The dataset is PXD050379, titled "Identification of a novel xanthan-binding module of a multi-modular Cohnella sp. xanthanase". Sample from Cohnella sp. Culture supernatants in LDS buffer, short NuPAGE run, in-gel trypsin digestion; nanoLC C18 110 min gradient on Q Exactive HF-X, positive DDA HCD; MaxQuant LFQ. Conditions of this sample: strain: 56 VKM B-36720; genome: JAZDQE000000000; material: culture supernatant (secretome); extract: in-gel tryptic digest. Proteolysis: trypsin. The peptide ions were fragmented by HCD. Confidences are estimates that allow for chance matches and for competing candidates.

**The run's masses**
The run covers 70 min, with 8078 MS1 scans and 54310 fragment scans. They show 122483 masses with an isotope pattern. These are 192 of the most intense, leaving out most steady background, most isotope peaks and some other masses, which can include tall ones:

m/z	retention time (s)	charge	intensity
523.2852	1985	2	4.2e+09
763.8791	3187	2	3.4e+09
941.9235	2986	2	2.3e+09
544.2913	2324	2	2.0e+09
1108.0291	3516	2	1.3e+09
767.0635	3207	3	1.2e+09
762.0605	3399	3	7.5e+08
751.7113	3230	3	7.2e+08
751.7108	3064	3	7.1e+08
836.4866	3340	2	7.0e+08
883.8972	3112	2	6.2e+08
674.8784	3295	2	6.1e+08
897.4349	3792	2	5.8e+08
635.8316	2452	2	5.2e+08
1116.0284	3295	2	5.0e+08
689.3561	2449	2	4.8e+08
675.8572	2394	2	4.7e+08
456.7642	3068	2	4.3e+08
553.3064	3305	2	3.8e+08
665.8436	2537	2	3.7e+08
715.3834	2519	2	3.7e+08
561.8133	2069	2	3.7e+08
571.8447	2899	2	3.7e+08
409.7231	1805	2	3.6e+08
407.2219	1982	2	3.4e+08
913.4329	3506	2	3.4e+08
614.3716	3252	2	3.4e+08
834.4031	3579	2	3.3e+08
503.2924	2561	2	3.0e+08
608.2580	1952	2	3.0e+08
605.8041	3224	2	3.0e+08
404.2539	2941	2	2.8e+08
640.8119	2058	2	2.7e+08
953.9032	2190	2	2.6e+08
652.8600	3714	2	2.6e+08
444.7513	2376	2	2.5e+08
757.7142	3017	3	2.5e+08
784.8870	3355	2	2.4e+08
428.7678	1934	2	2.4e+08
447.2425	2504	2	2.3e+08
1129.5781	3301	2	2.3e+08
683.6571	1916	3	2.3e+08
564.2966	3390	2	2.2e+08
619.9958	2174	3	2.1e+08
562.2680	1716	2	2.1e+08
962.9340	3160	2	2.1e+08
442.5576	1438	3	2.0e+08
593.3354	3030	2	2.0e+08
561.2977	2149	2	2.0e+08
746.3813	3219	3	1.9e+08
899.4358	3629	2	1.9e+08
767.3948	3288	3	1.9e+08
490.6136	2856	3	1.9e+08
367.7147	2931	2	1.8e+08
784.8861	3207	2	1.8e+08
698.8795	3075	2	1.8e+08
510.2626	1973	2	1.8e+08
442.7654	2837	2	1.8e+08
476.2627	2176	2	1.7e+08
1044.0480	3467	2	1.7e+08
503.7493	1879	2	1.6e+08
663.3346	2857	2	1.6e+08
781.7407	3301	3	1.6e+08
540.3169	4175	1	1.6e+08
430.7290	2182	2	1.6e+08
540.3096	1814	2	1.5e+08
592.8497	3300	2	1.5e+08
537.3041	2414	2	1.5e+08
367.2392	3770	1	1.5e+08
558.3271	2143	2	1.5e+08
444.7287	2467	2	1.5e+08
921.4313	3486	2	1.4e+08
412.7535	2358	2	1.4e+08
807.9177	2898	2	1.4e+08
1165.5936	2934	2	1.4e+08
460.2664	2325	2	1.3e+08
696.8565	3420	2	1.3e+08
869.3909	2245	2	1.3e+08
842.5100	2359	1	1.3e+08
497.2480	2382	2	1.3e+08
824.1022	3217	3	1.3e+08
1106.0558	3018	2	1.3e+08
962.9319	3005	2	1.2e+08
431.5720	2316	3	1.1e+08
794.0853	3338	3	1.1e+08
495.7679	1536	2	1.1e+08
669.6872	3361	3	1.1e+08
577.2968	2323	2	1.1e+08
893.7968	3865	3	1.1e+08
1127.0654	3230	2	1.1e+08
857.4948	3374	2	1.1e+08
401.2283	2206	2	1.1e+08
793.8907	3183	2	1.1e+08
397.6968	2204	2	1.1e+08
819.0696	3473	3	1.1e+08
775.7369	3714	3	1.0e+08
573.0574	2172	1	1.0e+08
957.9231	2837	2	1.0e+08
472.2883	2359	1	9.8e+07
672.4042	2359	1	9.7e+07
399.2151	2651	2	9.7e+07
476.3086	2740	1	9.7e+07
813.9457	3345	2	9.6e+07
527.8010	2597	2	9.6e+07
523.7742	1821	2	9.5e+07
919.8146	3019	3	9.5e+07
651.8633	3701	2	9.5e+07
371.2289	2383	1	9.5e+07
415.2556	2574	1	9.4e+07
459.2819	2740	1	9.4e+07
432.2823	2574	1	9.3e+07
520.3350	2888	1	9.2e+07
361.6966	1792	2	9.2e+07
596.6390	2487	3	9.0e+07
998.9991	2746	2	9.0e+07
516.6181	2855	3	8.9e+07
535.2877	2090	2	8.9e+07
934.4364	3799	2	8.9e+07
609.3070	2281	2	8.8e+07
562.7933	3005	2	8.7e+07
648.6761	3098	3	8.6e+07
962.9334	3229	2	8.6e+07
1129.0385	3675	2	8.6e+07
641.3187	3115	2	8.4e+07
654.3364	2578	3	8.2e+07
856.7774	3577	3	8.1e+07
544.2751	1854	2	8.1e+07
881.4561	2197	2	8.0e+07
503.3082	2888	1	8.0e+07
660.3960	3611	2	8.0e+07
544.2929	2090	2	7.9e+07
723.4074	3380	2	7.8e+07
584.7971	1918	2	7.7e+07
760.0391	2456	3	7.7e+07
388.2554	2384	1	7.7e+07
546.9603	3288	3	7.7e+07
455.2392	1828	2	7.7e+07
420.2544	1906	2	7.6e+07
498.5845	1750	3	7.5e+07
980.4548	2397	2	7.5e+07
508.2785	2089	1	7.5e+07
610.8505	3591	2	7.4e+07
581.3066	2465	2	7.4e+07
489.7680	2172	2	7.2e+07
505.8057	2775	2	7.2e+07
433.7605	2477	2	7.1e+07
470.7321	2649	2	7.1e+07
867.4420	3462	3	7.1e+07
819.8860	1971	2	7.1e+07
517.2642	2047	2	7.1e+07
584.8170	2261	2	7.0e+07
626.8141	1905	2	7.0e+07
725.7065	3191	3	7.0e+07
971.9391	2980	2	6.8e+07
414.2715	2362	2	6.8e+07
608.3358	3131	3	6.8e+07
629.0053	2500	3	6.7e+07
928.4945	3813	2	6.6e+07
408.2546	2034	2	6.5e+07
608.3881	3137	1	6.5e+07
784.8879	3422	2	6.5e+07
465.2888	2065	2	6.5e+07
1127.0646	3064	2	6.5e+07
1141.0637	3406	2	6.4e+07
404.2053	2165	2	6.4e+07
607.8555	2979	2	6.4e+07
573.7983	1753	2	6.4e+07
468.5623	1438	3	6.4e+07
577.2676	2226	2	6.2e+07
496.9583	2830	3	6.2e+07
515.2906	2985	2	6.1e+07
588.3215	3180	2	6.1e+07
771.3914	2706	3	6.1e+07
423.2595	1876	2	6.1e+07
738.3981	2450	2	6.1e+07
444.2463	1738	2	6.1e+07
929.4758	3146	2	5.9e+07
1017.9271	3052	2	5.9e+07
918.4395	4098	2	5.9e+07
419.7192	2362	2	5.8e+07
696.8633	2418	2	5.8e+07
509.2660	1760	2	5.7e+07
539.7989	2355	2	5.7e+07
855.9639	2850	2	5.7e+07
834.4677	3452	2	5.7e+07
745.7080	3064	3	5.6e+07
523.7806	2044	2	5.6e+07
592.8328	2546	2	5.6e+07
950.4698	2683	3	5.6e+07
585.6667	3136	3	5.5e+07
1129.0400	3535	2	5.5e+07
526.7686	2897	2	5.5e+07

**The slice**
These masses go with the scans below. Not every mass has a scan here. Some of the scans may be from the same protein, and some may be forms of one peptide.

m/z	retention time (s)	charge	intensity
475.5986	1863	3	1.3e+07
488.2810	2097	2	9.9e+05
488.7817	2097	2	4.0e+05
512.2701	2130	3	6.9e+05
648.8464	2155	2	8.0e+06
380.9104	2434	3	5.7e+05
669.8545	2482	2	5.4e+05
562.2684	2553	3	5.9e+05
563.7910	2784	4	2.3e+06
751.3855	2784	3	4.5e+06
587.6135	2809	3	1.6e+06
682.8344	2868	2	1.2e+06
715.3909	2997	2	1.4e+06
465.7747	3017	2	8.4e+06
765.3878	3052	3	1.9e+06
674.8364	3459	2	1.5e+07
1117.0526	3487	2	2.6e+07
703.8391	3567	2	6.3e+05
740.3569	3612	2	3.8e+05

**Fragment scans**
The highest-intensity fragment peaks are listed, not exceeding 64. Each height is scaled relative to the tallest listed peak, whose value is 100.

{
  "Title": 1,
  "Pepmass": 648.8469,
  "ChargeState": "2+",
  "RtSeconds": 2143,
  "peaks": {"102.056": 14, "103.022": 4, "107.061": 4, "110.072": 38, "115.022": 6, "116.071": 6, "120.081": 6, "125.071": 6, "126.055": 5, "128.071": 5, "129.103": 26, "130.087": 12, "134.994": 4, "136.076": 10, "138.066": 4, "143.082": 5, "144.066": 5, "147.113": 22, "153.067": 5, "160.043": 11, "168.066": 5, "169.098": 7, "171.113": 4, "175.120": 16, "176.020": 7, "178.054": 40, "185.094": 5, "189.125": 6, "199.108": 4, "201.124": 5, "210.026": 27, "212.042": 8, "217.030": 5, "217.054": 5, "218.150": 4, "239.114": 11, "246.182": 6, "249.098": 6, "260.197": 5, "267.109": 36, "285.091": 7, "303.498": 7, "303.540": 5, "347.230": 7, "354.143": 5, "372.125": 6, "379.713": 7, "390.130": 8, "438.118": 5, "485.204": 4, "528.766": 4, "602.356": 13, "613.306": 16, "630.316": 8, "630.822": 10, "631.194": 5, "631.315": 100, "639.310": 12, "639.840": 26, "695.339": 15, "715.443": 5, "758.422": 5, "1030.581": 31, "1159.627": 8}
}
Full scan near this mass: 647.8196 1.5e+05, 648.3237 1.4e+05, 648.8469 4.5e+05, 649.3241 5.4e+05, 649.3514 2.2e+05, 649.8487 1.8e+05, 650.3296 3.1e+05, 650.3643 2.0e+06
Peak labels: y1 at 147.113; y2 at 246.182; y3 at 347.230; y6 at 602.356; y7 at 715.443; y10 at 1030.581; y11 at 1159.627; b2 at 267.109; b3 at 354.143; b6 at 695.339; y1-H2O at 129.103; y1-NH3 at 130.087; b2-H2O at 249.098; a2 at 239.114; precursor-H2O^2 at 639.840; immonium E at 102.056; immonium H at 110.072
Putative IDs: {"HESVELPASTVK": "99%"}

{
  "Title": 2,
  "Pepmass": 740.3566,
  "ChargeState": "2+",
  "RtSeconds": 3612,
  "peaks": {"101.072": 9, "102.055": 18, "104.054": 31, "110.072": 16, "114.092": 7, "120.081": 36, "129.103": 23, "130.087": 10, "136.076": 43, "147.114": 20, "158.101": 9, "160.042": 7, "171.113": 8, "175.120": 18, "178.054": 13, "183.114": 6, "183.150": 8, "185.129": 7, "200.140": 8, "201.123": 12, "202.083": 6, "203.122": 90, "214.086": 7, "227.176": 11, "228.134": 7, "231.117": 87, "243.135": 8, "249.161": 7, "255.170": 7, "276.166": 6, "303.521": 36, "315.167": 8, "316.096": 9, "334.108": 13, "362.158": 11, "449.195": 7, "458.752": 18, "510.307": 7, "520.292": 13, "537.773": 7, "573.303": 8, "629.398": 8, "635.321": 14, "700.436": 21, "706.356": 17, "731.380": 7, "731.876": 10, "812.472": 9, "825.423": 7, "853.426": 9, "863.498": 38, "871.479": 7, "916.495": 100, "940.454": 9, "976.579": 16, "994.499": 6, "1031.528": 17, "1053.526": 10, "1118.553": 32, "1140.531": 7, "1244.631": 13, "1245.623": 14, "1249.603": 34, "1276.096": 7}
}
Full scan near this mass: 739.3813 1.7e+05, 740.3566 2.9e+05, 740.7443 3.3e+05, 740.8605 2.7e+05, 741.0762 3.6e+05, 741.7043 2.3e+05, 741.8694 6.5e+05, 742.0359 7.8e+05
Peak labels: y1 at 175.120; y2 at 276.166; y4 at 520.292; y5 at 635.321; y6 at 706.356; y8 at 916.495; y8^2 at 458.752; y9 at 1031.528; y10 at 1118.553; y11 at 1249.603; b2 at 231.117; b3 at 362.158; b4 at 449.195; a2 at 203.122; internal IA at 185.129; internal MSD-H2O at 316.096; internal MSD at 334.108; immonium M at 104.054
Putative IDs: {"MVMSDPIADMLTR": "99%"}

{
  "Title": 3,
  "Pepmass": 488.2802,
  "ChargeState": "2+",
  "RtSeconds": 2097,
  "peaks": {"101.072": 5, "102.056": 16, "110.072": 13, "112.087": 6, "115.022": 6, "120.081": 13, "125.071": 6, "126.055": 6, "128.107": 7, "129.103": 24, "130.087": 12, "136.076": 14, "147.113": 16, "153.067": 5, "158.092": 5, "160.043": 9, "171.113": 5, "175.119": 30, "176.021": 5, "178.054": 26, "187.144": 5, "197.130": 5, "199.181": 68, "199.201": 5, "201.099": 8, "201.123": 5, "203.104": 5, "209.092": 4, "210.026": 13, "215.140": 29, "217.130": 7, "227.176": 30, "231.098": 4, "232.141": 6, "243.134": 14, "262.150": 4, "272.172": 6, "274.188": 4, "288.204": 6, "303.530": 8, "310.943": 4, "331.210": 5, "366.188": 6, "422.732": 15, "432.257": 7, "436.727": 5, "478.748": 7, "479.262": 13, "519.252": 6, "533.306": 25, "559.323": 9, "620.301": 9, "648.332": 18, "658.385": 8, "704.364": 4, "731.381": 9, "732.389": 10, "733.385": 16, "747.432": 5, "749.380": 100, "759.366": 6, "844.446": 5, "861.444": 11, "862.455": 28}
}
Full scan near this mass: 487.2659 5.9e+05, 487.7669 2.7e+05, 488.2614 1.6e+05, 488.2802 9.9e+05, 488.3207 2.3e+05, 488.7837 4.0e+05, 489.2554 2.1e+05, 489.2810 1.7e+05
Peak labels: y1 at 175.119; y2 at 232.141; y3 at 331.210; y4 at 432.257; y5 at 533.306; y6 at 648.332; y7 at 749.380; b2 at 227.176; y1-NH3 at 158.092; y7-H2O^2 at 366.188; y8-H2O^2 at 422.732; a2 at 199.181; internal LT-CO at 187.144; internal LT-H2O at 197.130; internal TV at 201.123; internal TT at 203.104; internal LT at 215.140; immonium R-NH3 at 112.087
Putative IDs: {"ILTDTTVGR": "99%"}

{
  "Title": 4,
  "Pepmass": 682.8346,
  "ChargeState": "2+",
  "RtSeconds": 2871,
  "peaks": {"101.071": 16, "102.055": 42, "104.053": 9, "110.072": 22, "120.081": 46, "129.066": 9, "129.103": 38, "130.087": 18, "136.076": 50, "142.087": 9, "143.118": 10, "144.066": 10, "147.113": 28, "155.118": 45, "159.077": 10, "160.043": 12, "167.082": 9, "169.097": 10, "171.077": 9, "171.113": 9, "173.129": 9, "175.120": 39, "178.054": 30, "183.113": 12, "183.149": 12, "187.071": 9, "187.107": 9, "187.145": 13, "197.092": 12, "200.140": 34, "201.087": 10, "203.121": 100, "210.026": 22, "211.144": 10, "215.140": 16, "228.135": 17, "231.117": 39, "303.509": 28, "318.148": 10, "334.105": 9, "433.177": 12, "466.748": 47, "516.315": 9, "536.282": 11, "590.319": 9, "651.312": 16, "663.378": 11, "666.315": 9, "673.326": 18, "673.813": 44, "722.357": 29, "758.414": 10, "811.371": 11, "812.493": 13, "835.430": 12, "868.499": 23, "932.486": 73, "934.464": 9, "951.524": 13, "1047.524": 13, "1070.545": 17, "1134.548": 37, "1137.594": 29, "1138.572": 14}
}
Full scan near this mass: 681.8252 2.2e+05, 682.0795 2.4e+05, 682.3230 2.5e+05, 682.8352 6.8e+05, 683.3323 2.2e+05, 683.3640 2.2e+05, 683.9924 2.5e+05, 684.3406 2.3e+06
Peak labels: y1 at 175.120; y4 at 536.282; y5 at 651.312; y6 at 722.357; y7 at 835.430; y8 at 932.486; y8^2 at 466.748; y9 at 1047.524; y10 at 1134.548; b2 at 231.117; b3 at 318.148; b4 at 433.177; y10-CH4SO at 1070.545; b8-H2O at 811.371; a2 at 203.121; internal MSD at 334.105; immonium M at 104.053
Putative IDs: {"VMSDPIADM(ox)LTR": "99%"}

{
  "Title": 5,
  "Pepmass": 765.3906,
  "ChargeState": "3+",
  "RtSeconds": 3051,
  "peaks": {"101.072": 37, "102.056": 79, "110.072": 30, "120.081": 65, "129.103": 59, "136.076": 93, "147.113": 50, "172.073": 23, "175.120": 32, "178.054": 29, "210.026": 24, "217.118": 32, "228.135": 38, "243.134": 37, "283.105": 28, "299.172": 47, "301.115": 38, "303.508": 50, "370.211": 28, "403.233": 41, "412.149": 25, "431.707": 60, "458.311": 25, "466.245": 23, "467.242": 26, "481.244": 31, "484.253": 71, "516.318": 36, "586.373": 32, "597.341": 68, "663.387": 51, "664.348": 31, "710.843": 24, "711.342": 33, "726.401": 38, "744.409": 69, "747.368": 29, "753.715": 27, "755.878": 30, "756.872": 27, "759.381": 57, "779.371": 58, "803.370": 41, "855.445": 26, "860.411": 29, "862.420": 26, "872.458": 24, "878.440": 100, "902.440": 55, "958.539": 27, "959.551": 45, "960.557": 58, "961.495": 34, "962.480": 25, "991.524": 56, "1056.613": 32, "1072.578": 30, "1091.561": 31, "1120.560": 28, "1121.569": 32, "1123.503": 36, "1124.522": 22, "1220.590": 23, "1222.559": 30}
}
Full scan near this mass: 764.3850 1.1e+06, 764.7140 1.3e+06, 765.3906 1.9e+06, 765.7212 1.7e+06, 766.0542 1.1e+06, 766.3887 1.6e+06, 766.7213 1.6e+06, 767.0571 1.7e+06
Peak labels: nothing assigned
Putative IDs: unidentified

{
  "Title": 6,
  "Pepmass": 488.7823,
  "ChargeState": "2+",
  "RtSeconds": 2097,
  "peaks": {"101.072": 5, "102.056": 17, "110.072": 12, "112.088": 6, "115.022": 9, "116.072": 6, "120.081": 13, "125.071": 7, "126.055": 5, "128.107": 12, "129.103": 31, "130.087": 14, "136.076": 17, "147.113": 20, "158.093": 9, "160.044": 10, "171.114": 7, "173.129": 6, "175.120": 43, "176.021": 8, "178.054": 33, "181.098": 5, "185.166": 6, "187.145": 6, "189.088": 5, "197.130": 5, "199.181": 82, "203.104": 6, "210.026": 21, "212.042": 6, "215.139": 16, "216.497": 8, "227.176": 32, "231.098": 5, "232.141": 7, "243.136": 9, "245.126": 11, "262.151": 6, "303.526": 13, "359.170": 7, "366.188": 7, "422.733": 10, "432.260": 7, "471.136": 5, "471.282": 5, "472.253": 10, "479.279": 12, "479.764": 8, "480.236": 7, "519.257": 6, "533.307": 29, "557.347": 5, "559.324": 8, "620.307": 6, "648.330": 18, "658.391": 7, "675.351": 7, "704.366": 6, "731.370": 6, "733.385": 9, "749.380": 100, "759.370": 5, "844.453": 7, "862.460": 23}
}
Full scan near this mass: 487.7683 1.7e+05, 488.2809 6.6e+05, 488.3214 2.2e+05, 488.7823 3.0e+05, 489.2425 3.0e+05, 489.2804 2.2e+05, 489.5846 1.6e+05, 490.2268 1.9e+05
Peak labels: y1 at 175.120; y2 at 232.141; y4 at 432.260; y5 at 533.307; y6 at 648.330; y7 at 749.380; y8 at 862.460; b2 at 227.176; y1-NH3 at 158.093; y7-H2O at 731.370; y7-H2O^2 at 366.188; y8-H2O at 844.453; y8-H2O^2 at 422.733; a2 at 199.181; precursor-H2O^2 at 479.279; precursor-NH3^2 at 479.764; internal LT-CO at 187.145; internal LT-H2O at 197.130; internal TT at 203.104; internal LT at 215.139; immonium R-NH3 at 112.088
Putative IDs: {"ILTDTTVGR as its M+1 isotope": "99%"}

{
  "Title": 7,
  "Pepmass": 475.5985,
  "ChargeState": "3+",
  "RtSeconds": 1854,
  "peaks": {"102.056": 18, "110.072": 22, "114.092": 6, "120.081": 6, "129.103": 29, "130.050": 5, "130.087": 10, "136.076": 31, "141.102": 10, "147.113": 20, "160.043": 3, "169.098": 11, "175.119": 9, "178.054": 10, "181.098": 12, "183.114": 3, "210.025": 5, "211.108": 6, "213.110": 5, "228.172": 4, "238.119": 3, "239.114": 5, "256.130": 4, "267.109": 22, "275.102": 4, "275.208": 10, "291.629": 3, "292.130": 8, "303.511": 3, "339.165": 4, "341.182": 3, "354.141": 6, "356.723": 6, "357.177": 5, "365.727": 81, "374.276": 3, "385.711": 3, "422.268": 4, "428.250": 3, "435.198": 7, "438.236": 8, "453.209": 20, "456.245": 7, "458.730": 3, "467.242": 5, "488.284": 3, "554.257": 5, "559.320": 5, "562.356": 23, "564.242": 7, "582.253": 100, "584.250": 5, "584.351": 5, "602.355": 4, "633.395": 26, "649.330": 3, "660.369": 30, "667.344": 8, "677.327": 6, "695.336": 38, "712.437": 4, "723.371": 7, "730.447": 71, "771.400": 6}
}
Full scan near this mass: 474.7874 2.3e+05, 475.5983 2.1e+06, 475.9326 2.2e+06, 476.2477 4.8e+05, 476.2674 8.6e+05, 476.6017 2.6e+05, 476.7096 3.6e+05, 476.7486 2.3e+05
Against scan 1, this peptide measures about 128.09 Da heavier. Shared peaks include that scan's b2, b3, b6 and y1. Moved by the same mass: scan 1's y2 to 374.276 (y3 here), y6 to 730.447 (y7 here).
Peak labels: y1 at 147.113; y2 at 275.208; y3 at 374.276; y5 at 562.356; y6 at 633.395; y7 at 730.447; y7^2 at 365.727; y8^2 at 422.268; b2 at 267.109; b3 at 354.141; b4 at 453.209; b5 at 582.253; b5^2 at 291.629; b6 at 695.336; y1-H2O at 129.103; y1-NH3 at 130.087; y7-H2O at 712.437; y7-H2O^2 at 356.723; b4-H2O at 435.198; b5-H2O at 564.242; b6-H2O at 677.327; b6-H2O^2 at 339.165; a2 at 239.114; a5 at 554.257; a6 at 667.344; internal PA-CO at 141.102; internal PA at 169.098; internal VK at 228.172; internal PAS-H2O at 238.119; internal PAS at 256.130; internal PAST at 357.177; internal PASTV at 456.245; immonium E at 102.056; immonium H at 110.072
Putative IDs: {"HESVELPASTVKK": "99%"}

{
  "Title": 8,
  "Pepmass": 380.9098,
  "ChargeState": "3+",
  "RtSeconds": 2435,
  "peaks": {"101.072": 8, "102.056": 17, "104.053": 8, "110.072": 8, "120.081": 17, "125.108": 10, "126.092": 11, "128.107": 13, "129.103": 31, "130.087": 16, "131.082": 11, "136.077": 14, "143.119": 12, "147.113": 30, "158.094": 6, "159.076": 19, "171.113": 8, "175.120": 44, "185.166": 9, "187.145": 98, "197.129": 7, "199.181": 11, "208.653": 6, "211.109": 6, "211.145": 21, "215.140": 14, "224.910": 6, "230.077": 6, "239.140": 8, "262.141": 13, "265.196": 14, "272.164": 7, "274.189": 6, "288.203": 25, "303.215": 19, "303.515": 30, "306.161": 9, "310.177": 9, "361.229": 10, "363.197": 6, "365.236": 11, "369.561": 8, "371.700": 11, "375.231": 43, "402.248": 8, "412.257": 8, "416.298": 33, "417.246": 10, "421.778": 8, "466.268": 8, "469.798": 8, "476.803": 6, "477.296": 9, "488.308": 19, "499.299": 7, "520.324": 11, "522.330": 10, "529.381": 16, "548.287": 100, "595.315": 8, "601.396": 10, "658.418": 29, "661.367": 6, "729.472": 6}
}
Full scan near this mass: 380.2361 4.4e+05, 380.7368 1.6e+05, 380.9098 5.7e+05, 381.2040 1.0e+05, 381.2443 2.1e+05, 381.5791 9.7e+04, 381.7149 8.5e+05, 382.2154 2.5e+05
Peak labels: y1 at 175.120; y2 at 303.215; y3 at 416.298; y3^2 at 208.653; y4 at 529.381; y4^2 at 265.196; y6 at 729.472; y6^2 at 365.236; y7^2 at 421.778; b1 at 171.113; b3 at 412.257; y1-NH3 at 158.094; y8-H2O^2 at 476.803; y8-NH3^2 at 477.296; b4-NH3 at 466.268; b5-NH3 at 595.315; a1 at 143.119; precursor-NH3^3 at 375.231; immonium Q at 101.072; immonium E at 102.056
Putative IDs: {"(ac)-KQIAEILKR": "85%"}

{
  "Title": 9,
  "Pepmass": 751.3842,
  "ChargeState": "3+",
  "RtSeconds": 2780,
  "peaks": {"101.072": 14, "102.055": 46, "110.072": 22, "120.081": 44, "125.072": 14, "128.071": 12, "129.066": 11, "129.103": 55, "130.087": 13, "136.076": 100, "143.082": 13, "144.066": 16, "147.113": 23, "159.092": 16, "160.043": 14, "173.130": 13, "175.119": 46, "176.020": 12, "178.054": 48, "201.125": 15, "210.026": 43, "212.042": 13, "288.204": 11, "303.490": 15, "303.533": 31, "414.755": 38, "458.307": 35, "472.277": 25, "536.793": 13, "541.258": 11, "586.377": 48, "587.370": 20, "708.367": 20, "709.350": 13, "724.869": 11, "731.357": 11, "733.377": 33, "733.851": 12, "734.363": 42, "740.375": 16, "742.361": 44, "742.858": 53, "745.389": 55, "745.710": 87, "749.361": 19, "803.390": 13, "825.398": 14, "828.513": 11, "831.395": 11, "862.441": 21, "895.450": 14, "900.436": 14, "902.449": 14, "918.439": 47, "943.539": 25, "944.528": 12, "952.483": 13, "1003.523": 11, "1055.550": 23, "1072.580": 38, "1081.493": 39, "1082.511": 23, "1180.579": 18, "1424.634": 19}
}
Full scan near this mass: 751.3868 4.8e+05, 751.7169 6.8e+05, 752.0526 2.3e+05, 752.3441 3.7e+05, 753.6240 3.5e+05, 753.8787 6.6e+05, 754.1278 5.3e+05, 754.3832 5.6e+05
Peak labels: y1 at 175.119; y2 at 288.204; y4 at 458.307; y5 at 586.377; y7 at 828.513; y7^2 at 414.755; y8 at 943.539; y8^2 at 472.277; y9 at 1072.580; y9^2 at 536.793; y14^2 at 825.398; y18^3 at 708.367; b8 at 918.439; b9 at 1081.493; b9^2 at 541.258; b10 at 1180.579; b12 at 1424.634; y9-NH3 at 1055.550; b8-H2O at 900.436; a1 at 102.055; precursor-H2O^3 at 745.389; precursor-NH3^3 at 745.710; immonium Q at 101.072; immonium F at 120.081; immonium Y at 136.076
Putative IDs: {"EGFIRDAEYVEDNKQGLIR": "99%"}

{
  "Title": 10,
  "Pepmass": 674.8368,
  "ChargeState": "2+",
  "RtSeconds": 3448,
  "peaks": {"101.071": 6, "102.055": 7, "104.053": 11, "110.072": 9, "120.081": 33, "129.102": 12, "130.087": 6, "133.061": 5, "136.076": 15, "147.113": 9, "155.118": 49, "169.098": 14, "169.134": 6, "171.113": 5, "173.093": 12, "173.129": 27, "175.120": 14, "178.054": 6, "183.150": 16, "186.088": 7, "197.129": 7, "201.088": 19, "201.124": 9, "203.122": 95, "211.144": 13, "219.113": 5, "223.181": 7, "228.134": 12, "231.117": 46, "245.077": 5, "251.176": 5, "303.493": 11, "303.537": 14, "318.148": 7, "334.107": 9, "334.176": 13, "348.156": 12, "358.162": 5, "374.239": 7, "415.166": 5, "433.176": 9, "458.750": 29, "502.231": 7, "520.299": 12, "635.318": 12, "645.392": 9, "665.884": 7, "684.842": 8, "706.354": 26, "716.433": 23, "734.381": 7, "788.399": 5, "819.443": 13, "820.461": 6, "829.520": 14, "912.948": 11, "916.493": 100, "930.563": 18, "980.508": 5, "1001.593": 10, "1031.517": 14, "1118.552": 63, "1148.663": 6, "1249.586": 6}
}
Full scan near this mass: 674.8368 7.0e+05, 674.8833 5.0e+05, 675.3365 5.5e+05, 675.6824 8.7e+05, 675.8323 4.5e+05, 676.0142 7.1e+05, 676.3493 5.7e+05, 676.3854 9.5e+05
Compared with scan 4, this peptide measures about 16.00 Da lighter. Shared peaks include scan 4's b2, b3, b4 and y1. Moved by the same mass: that scan's y4 to 520.299, y5 to 635.318, y6 to 706.354, y7 to 819.443, y8 to 916.493.
Peak labels: y1 at 175.120; y4 at 520.299; y5 at 635.318; y6 at 706.354; y7 at 819.443; y8 at 916.493; y8^2 at 458.750; y9 at 1031.517; y10 at 1118.552; y11 at 1249.586; b2 at 231.117; b3 at 318.148; b4 at 433.176; b4-H2O at 415.166; a2 at 203.122; internal PI-CO at 183.150; internal PI at 211.144; internal MSD at 334.107; immonium M at 104.053
Putative IDs: {"VMSDPIADMLTR": "99%"}

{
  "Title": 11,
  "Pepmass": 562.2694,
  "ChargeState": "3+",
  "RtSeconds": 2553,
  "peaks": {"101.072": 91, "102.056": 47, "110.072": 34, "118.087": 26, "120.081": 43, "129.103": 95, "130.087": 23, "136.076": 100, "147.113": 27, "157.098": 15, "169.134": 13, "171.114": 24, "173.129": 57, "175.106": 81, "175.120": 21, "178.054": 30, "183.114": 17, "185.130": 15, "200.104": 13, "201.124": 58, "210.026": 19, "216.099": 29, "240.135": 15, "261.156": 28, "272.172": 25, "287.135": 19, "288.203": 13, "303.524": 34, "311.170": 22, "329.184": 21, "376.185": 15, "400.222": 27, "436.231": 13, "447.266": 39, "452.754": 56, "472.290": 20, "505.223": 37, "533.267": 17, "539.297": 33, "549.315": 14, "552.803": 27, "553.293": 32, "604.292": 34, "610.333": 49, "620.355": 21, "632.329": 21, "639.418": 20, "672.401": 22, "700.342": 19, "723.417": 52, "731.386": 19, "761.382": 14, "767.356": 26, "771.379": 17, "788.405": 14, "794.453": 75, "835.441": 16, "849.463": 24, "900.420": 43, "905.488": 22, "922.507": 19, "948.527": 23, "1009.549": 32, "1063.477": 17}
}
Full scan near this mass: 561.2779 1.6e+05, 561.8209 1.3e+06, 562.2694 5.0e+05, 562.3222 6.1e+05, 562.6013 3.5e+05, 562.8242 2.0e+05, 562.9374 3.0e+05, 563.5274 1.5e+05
Peak labels: y1 at 147.113; y2 at 261.156; y3 at 376.185; y4 at 505.223; y5 at 604.292; y6 at 767.356; y1-H2O at 129.103; y1-NH3 at 130.087; b6-H2O at 700.342; b7-H2O at 771.379; b8-H2O at 900.420; b9-H2O at 1063.477; a1 at 102.056; immonium F at 120.081; immonium Y at 136.076
Putative IDs: {"EGFIRDAEYVEDNK": "90%"}

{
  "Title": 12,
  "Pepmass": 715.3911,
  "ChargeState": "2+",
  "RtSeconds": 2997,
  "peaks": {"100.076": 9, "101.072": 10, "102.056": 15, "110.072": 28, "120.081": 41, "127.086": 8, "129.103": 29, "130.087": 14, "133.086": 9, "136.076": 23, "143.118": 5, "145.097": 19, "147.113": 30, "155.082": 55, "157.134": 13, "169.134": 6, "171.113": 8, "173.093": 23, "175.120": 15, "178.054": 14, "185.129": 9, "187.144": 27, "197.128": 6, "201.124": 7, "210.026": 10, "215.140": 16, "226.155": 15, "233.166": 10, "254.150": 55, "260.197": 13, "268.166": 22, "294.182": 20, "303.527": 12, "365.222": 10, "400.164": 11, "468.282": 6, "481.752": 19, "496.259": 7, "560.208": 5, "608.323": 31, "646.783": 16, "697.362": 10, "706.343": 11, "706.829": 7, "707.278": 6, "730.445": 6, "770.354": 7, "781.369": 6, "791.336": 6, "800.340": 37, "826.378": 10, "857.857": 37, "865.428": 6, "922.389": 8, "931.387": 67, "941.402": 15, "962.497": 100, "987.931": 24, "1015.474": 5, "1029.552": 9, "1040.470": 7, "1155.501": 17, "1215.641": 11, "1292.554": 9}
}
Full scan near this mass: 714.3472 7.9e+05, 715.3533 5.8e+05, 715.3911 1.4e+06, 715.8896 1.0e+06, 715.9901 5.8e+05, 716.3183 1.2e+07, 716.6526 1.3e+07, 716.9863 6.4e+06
Peak labels: y1 at 147.113; y2 at 260.197; y9 at 962.497; y9^2 at 481.752; y12 at 1215.641; y12^2 at 608.323; b2 at 215.140; b5 at 468.282; y1-H2O at 129.103; y1-NH3 at 130.087; b2-H2O at 197.128; b3-H2O at 294.182; a2 at 187.144; internal PGV at 254.150; immonium F at 120.081
Putative IDs: {"ITPGVPGDNAFTLK": "90%"}

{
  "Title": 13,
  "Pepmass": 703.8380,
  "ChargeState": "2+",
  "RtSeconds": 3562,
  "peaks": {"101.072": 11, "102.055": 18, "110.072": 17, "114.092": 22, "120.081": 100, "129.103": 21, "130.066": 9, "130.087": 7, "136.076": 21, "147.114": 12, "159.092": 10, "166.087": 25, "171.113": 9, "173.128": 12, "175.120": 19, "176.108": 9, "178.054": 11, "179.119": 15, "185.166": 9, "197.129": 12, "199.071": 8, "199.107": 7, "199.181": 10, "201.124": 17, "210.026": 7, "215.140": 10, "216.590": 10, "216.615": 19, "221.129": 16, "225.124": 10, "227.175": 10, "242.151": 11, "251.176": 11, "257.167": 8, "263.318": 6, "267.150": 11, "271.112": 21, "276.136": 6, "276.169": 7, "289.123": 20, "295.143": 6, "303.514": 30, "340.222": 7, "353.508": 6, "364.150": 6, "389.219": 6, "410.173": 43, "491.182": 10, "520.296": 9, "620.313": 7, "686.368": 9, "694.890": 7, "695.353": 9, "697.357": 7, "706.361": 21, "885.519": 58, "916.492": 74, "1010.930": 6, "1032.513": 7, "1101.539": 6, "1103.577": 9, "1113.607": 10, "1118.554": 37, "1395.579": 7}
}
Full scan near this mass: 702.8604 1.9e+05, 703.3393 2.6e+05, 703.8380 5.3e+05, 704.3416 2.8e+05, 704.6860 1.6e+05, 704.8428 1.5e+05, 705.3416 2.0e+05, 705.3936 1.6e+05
Relative to scan 10, this peptide measures about 58.00 Da heavier. Shared peaks include that scan's y1, y4, y6, y8 and y10. Shifted by that mass: that scan's b2 to 289.123, b4 to 491.182.
Peak labels: y1 at 175.120; y2 at 276.169; y4 at 520.296; y6 at 706.361; y8 at 916.492; y10 at 1118.554; b2 at 289.123; b4 at 491.182; y10-NH3 at 1101.539; b2-CH4SO at 225.124; b2-H2O at 271.112; a1 at 114.092
Putative IDs: {"(ac)-VM(ox)SDPIADMLTR": "99%"}

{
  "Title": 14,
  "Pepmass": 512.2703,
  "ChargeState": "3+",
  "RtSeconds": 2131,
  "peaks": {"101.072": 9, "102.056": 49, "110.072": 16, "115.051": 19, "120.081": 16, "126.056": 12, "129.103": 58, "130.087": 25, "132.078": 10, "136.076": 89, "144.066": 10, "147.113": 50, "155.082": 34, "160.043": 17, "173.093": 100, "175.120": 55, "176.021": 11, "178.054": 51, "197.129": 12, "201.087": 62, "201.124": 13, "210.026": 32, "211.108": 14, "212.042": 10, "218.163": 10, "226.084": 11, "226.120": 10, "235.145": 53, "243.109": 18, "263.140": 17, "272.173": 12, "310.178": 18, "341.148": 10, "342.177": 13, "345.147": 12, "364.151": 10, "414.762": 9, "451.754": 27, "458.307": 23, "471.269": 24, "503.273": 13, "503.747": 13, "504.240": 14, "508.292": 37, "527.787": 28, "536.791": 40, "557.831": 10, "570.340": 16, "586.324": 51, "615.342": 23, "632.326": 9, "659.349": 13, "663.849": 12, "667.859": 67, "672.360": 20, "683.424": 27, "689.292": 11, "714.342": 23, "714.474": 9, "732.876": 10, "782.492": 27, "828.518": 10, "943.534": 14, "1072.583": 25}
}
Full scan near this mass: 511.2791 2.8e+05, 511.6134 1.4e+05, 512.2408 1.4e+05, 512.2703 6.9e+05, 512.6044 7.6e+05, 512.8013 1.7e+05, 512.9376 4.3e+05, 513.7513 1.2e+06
Against scan 9, the neutral mass is about 717.34 Da lighter. Recurring here: that scan's y1, y4, y7, y7^2, y8, y9 and y9^2. Shifted by that mass: scan 9's b9 to 364.151 (b3 here).
Peak labels: y1 at 175.120; y4 at 458.307; y6 at 714.474; y7 at 828.518; y7^2 at 414.762; y8 at 943.534; y9 at 1072.583; y9^2 at 536.791; y10^2 at 586.324; y11^2 at 667.859; b2 at 201.087; b3 at 364.151; y9-H2O^2 at 527.787; y11-NH3^2 at 659.349; a2 at 173.093; immonium Q at 101.072; immonium E at 102.056; immonium Y at 136.076
Putative IDs: {"AEYVEDNKQGLIR": "99%"}

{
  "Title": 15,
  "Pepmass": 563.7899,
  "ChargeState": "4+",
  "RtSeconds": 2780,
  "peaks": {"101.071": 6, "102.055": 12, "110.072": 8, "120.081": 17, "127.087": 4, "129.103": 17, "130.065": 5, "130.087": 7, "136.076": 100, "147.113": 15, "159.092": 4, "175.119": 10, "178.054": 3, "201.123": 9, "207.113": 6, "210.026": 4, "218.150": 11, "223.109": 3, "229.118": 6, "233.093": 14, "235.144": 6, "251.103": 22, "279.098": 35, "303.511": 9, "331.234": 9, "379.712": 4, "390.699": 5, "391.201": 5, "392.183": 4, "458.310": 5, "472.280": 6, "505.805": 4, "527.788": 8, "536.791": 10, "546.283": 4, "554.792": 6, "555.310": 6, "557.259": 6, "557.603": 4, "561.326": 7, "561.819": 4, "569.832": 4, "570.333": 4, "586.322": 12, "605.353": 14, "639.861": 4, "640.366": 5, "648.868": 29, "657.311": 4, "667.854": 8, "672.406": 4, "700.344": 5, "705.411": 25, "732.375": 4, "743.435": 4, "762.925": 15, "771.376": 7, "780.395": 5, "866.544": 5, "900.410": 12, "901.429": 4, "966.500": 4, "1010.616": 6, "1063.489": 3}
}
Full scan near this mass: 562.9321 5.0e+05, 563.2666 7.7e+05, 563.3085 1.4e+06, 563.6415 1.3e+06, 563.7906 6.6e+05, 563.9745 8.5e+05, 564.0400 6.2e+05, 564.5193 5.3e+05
The same neutral mass as scan 9, in a different charge state and at about the same time. Shared peaks include that scan's y1, y4 and y9^2.
Peak labels: y1 at 175.119; y4 at 458.310; y9^2 at 536.791; y10^2 at 586.322; y11^2 at 667.854; y12^2 at 732.375; y9-H2O^2 at 527.788; b6-H2O at 700.344; b7-H2O at 771.376; b8-H2O at 900.410; b9-H2O at 1063.489; a1 at 102.055; internal EYV at 392.183; immonium Q at 101.071; immonium F at 120.081; immonium Y at 136.076
Putative IDs: {"EGFIRDAEYVEDNKQGLIR": "90%"}

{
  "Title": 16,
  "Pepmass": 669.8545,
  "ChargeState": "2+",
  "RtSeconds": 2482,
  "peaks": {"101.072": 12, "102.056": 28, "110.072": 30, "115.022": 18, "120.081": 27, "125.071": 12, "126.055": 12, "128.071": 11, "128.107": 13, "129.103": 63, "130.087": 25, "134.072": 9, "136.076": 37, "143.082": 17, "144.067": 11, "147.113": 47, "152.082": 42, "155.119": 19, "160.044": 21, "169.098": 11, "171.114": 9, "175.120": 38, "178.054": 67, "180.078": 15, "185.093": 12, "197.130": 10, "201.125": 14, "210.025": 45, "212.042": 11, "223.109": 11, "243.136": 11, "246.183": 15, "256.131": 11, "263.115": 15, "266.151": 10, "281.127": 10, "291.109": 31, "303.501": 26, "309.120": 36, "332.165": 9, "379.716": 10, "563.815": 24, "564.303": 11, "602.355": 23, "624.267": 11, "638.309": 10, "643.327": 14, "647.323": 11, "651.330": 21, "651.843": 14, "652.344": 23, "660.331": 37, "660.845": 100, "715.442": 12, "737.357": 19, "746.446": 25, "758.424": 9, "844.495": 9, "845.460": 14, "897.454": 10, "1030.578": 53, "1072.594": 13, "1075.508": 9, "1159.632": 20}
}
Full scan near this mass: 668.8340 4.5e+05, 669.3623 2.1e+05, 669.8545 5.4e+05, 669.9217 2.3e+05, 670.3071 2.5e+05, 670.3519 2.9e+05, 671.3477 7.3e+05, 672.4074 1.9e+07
Against scan 1, this peptide measures about 42.02 Da heavier. Recurring here: scan 1's y1, y2, y6, y7, y10 and y11. Moved by the same mass: scan 1's b2 to 309.120, b6 to 737.357.
Peak labels: y1 at 147.113; y2 at 246.183; y6 at 602.355; y7 at 715.442; y8 at 844.495; y10 at 1030.578; y11 at 1159.632; b1 at 180.078; b2 at 309.120; b5 at 624.267; b6 at 737.357; y1-H2O at 129.103; y1-NH3 at 130.087; b2-H2O at 291.109; b10-H2O at 1075.508; a1 at 152.082; a2 at 281.127; precursor-H2O^2 at 660.845; internal PAS at 256.131; immonium E at 102.056; immonium H at 110.072
Putative IDs: {"(ac)-HESVELPASTVK": "80%"}

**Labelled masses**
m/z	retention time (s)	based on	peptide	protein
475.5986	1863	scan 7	HESVELPASTVKK	rpsH
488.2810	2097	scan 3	ILTDTTVGR	Copper resistance protein CopC (A0ABT6TF67)
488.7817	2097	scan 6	ILTDTTVGR as its M+1 isotope	Copper resistance protein CopC (A0ABT6TF67)
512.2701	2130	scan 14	AEYVEDNKQGLIR	rpsH
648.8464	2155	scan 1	HESVELPASTVK	rpsH
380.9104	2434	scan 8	(ac)-KQIAEILKR	rpsH
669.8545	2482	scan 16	(ac)-HESVELPASTVK (uncertain)	rpsH, if the peptide is right
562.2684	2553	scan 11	EGFIRDAEYVEDNK	rpsH
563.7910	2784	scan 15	EGFIRDAEYVEDNKQGLIR	rpsH
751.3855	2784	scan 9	EGFIRDAEYVEDNKQGLIR	rpsH
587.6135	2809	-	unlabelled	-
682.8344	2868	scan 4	VMSDPIADM(ox)LTR	rpsH
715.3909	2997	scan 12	ITPGVPGDNAFTLK	Copper resistance protein CopC (A0ABT6TF67)
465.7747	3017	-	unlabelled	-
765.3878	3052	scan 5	unlabelled	-
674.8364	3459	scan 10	VMSDPIADMLTR	rpsH
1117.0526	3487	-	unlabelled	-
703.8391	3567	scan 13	(ac)-VM(ox)SDPIADMLTR	rpsH
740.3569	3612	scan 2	MVMSDPIADMLTR	rpsH

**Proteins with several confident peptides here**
- Scans 1, 2, 4, 7, 8, 9, 10, 11, 13, 14 and 15: 8 peptides of Small ribosomal subunit protein uS8 (rpsH, A0A3D9HUC9, Cohnella phaseoli). These scans cover residues 1-13 and 22-61 of its 132 residues. Scan 16 may belong here too.
- Scans 3, 6 and 12: 2 peptides of Copper resistance protein CopC (KB449_06495, A0ABT6TF67, Cohnella hashimotonis). These scans cover residues 254-262 and 464-477 of its 564 residues.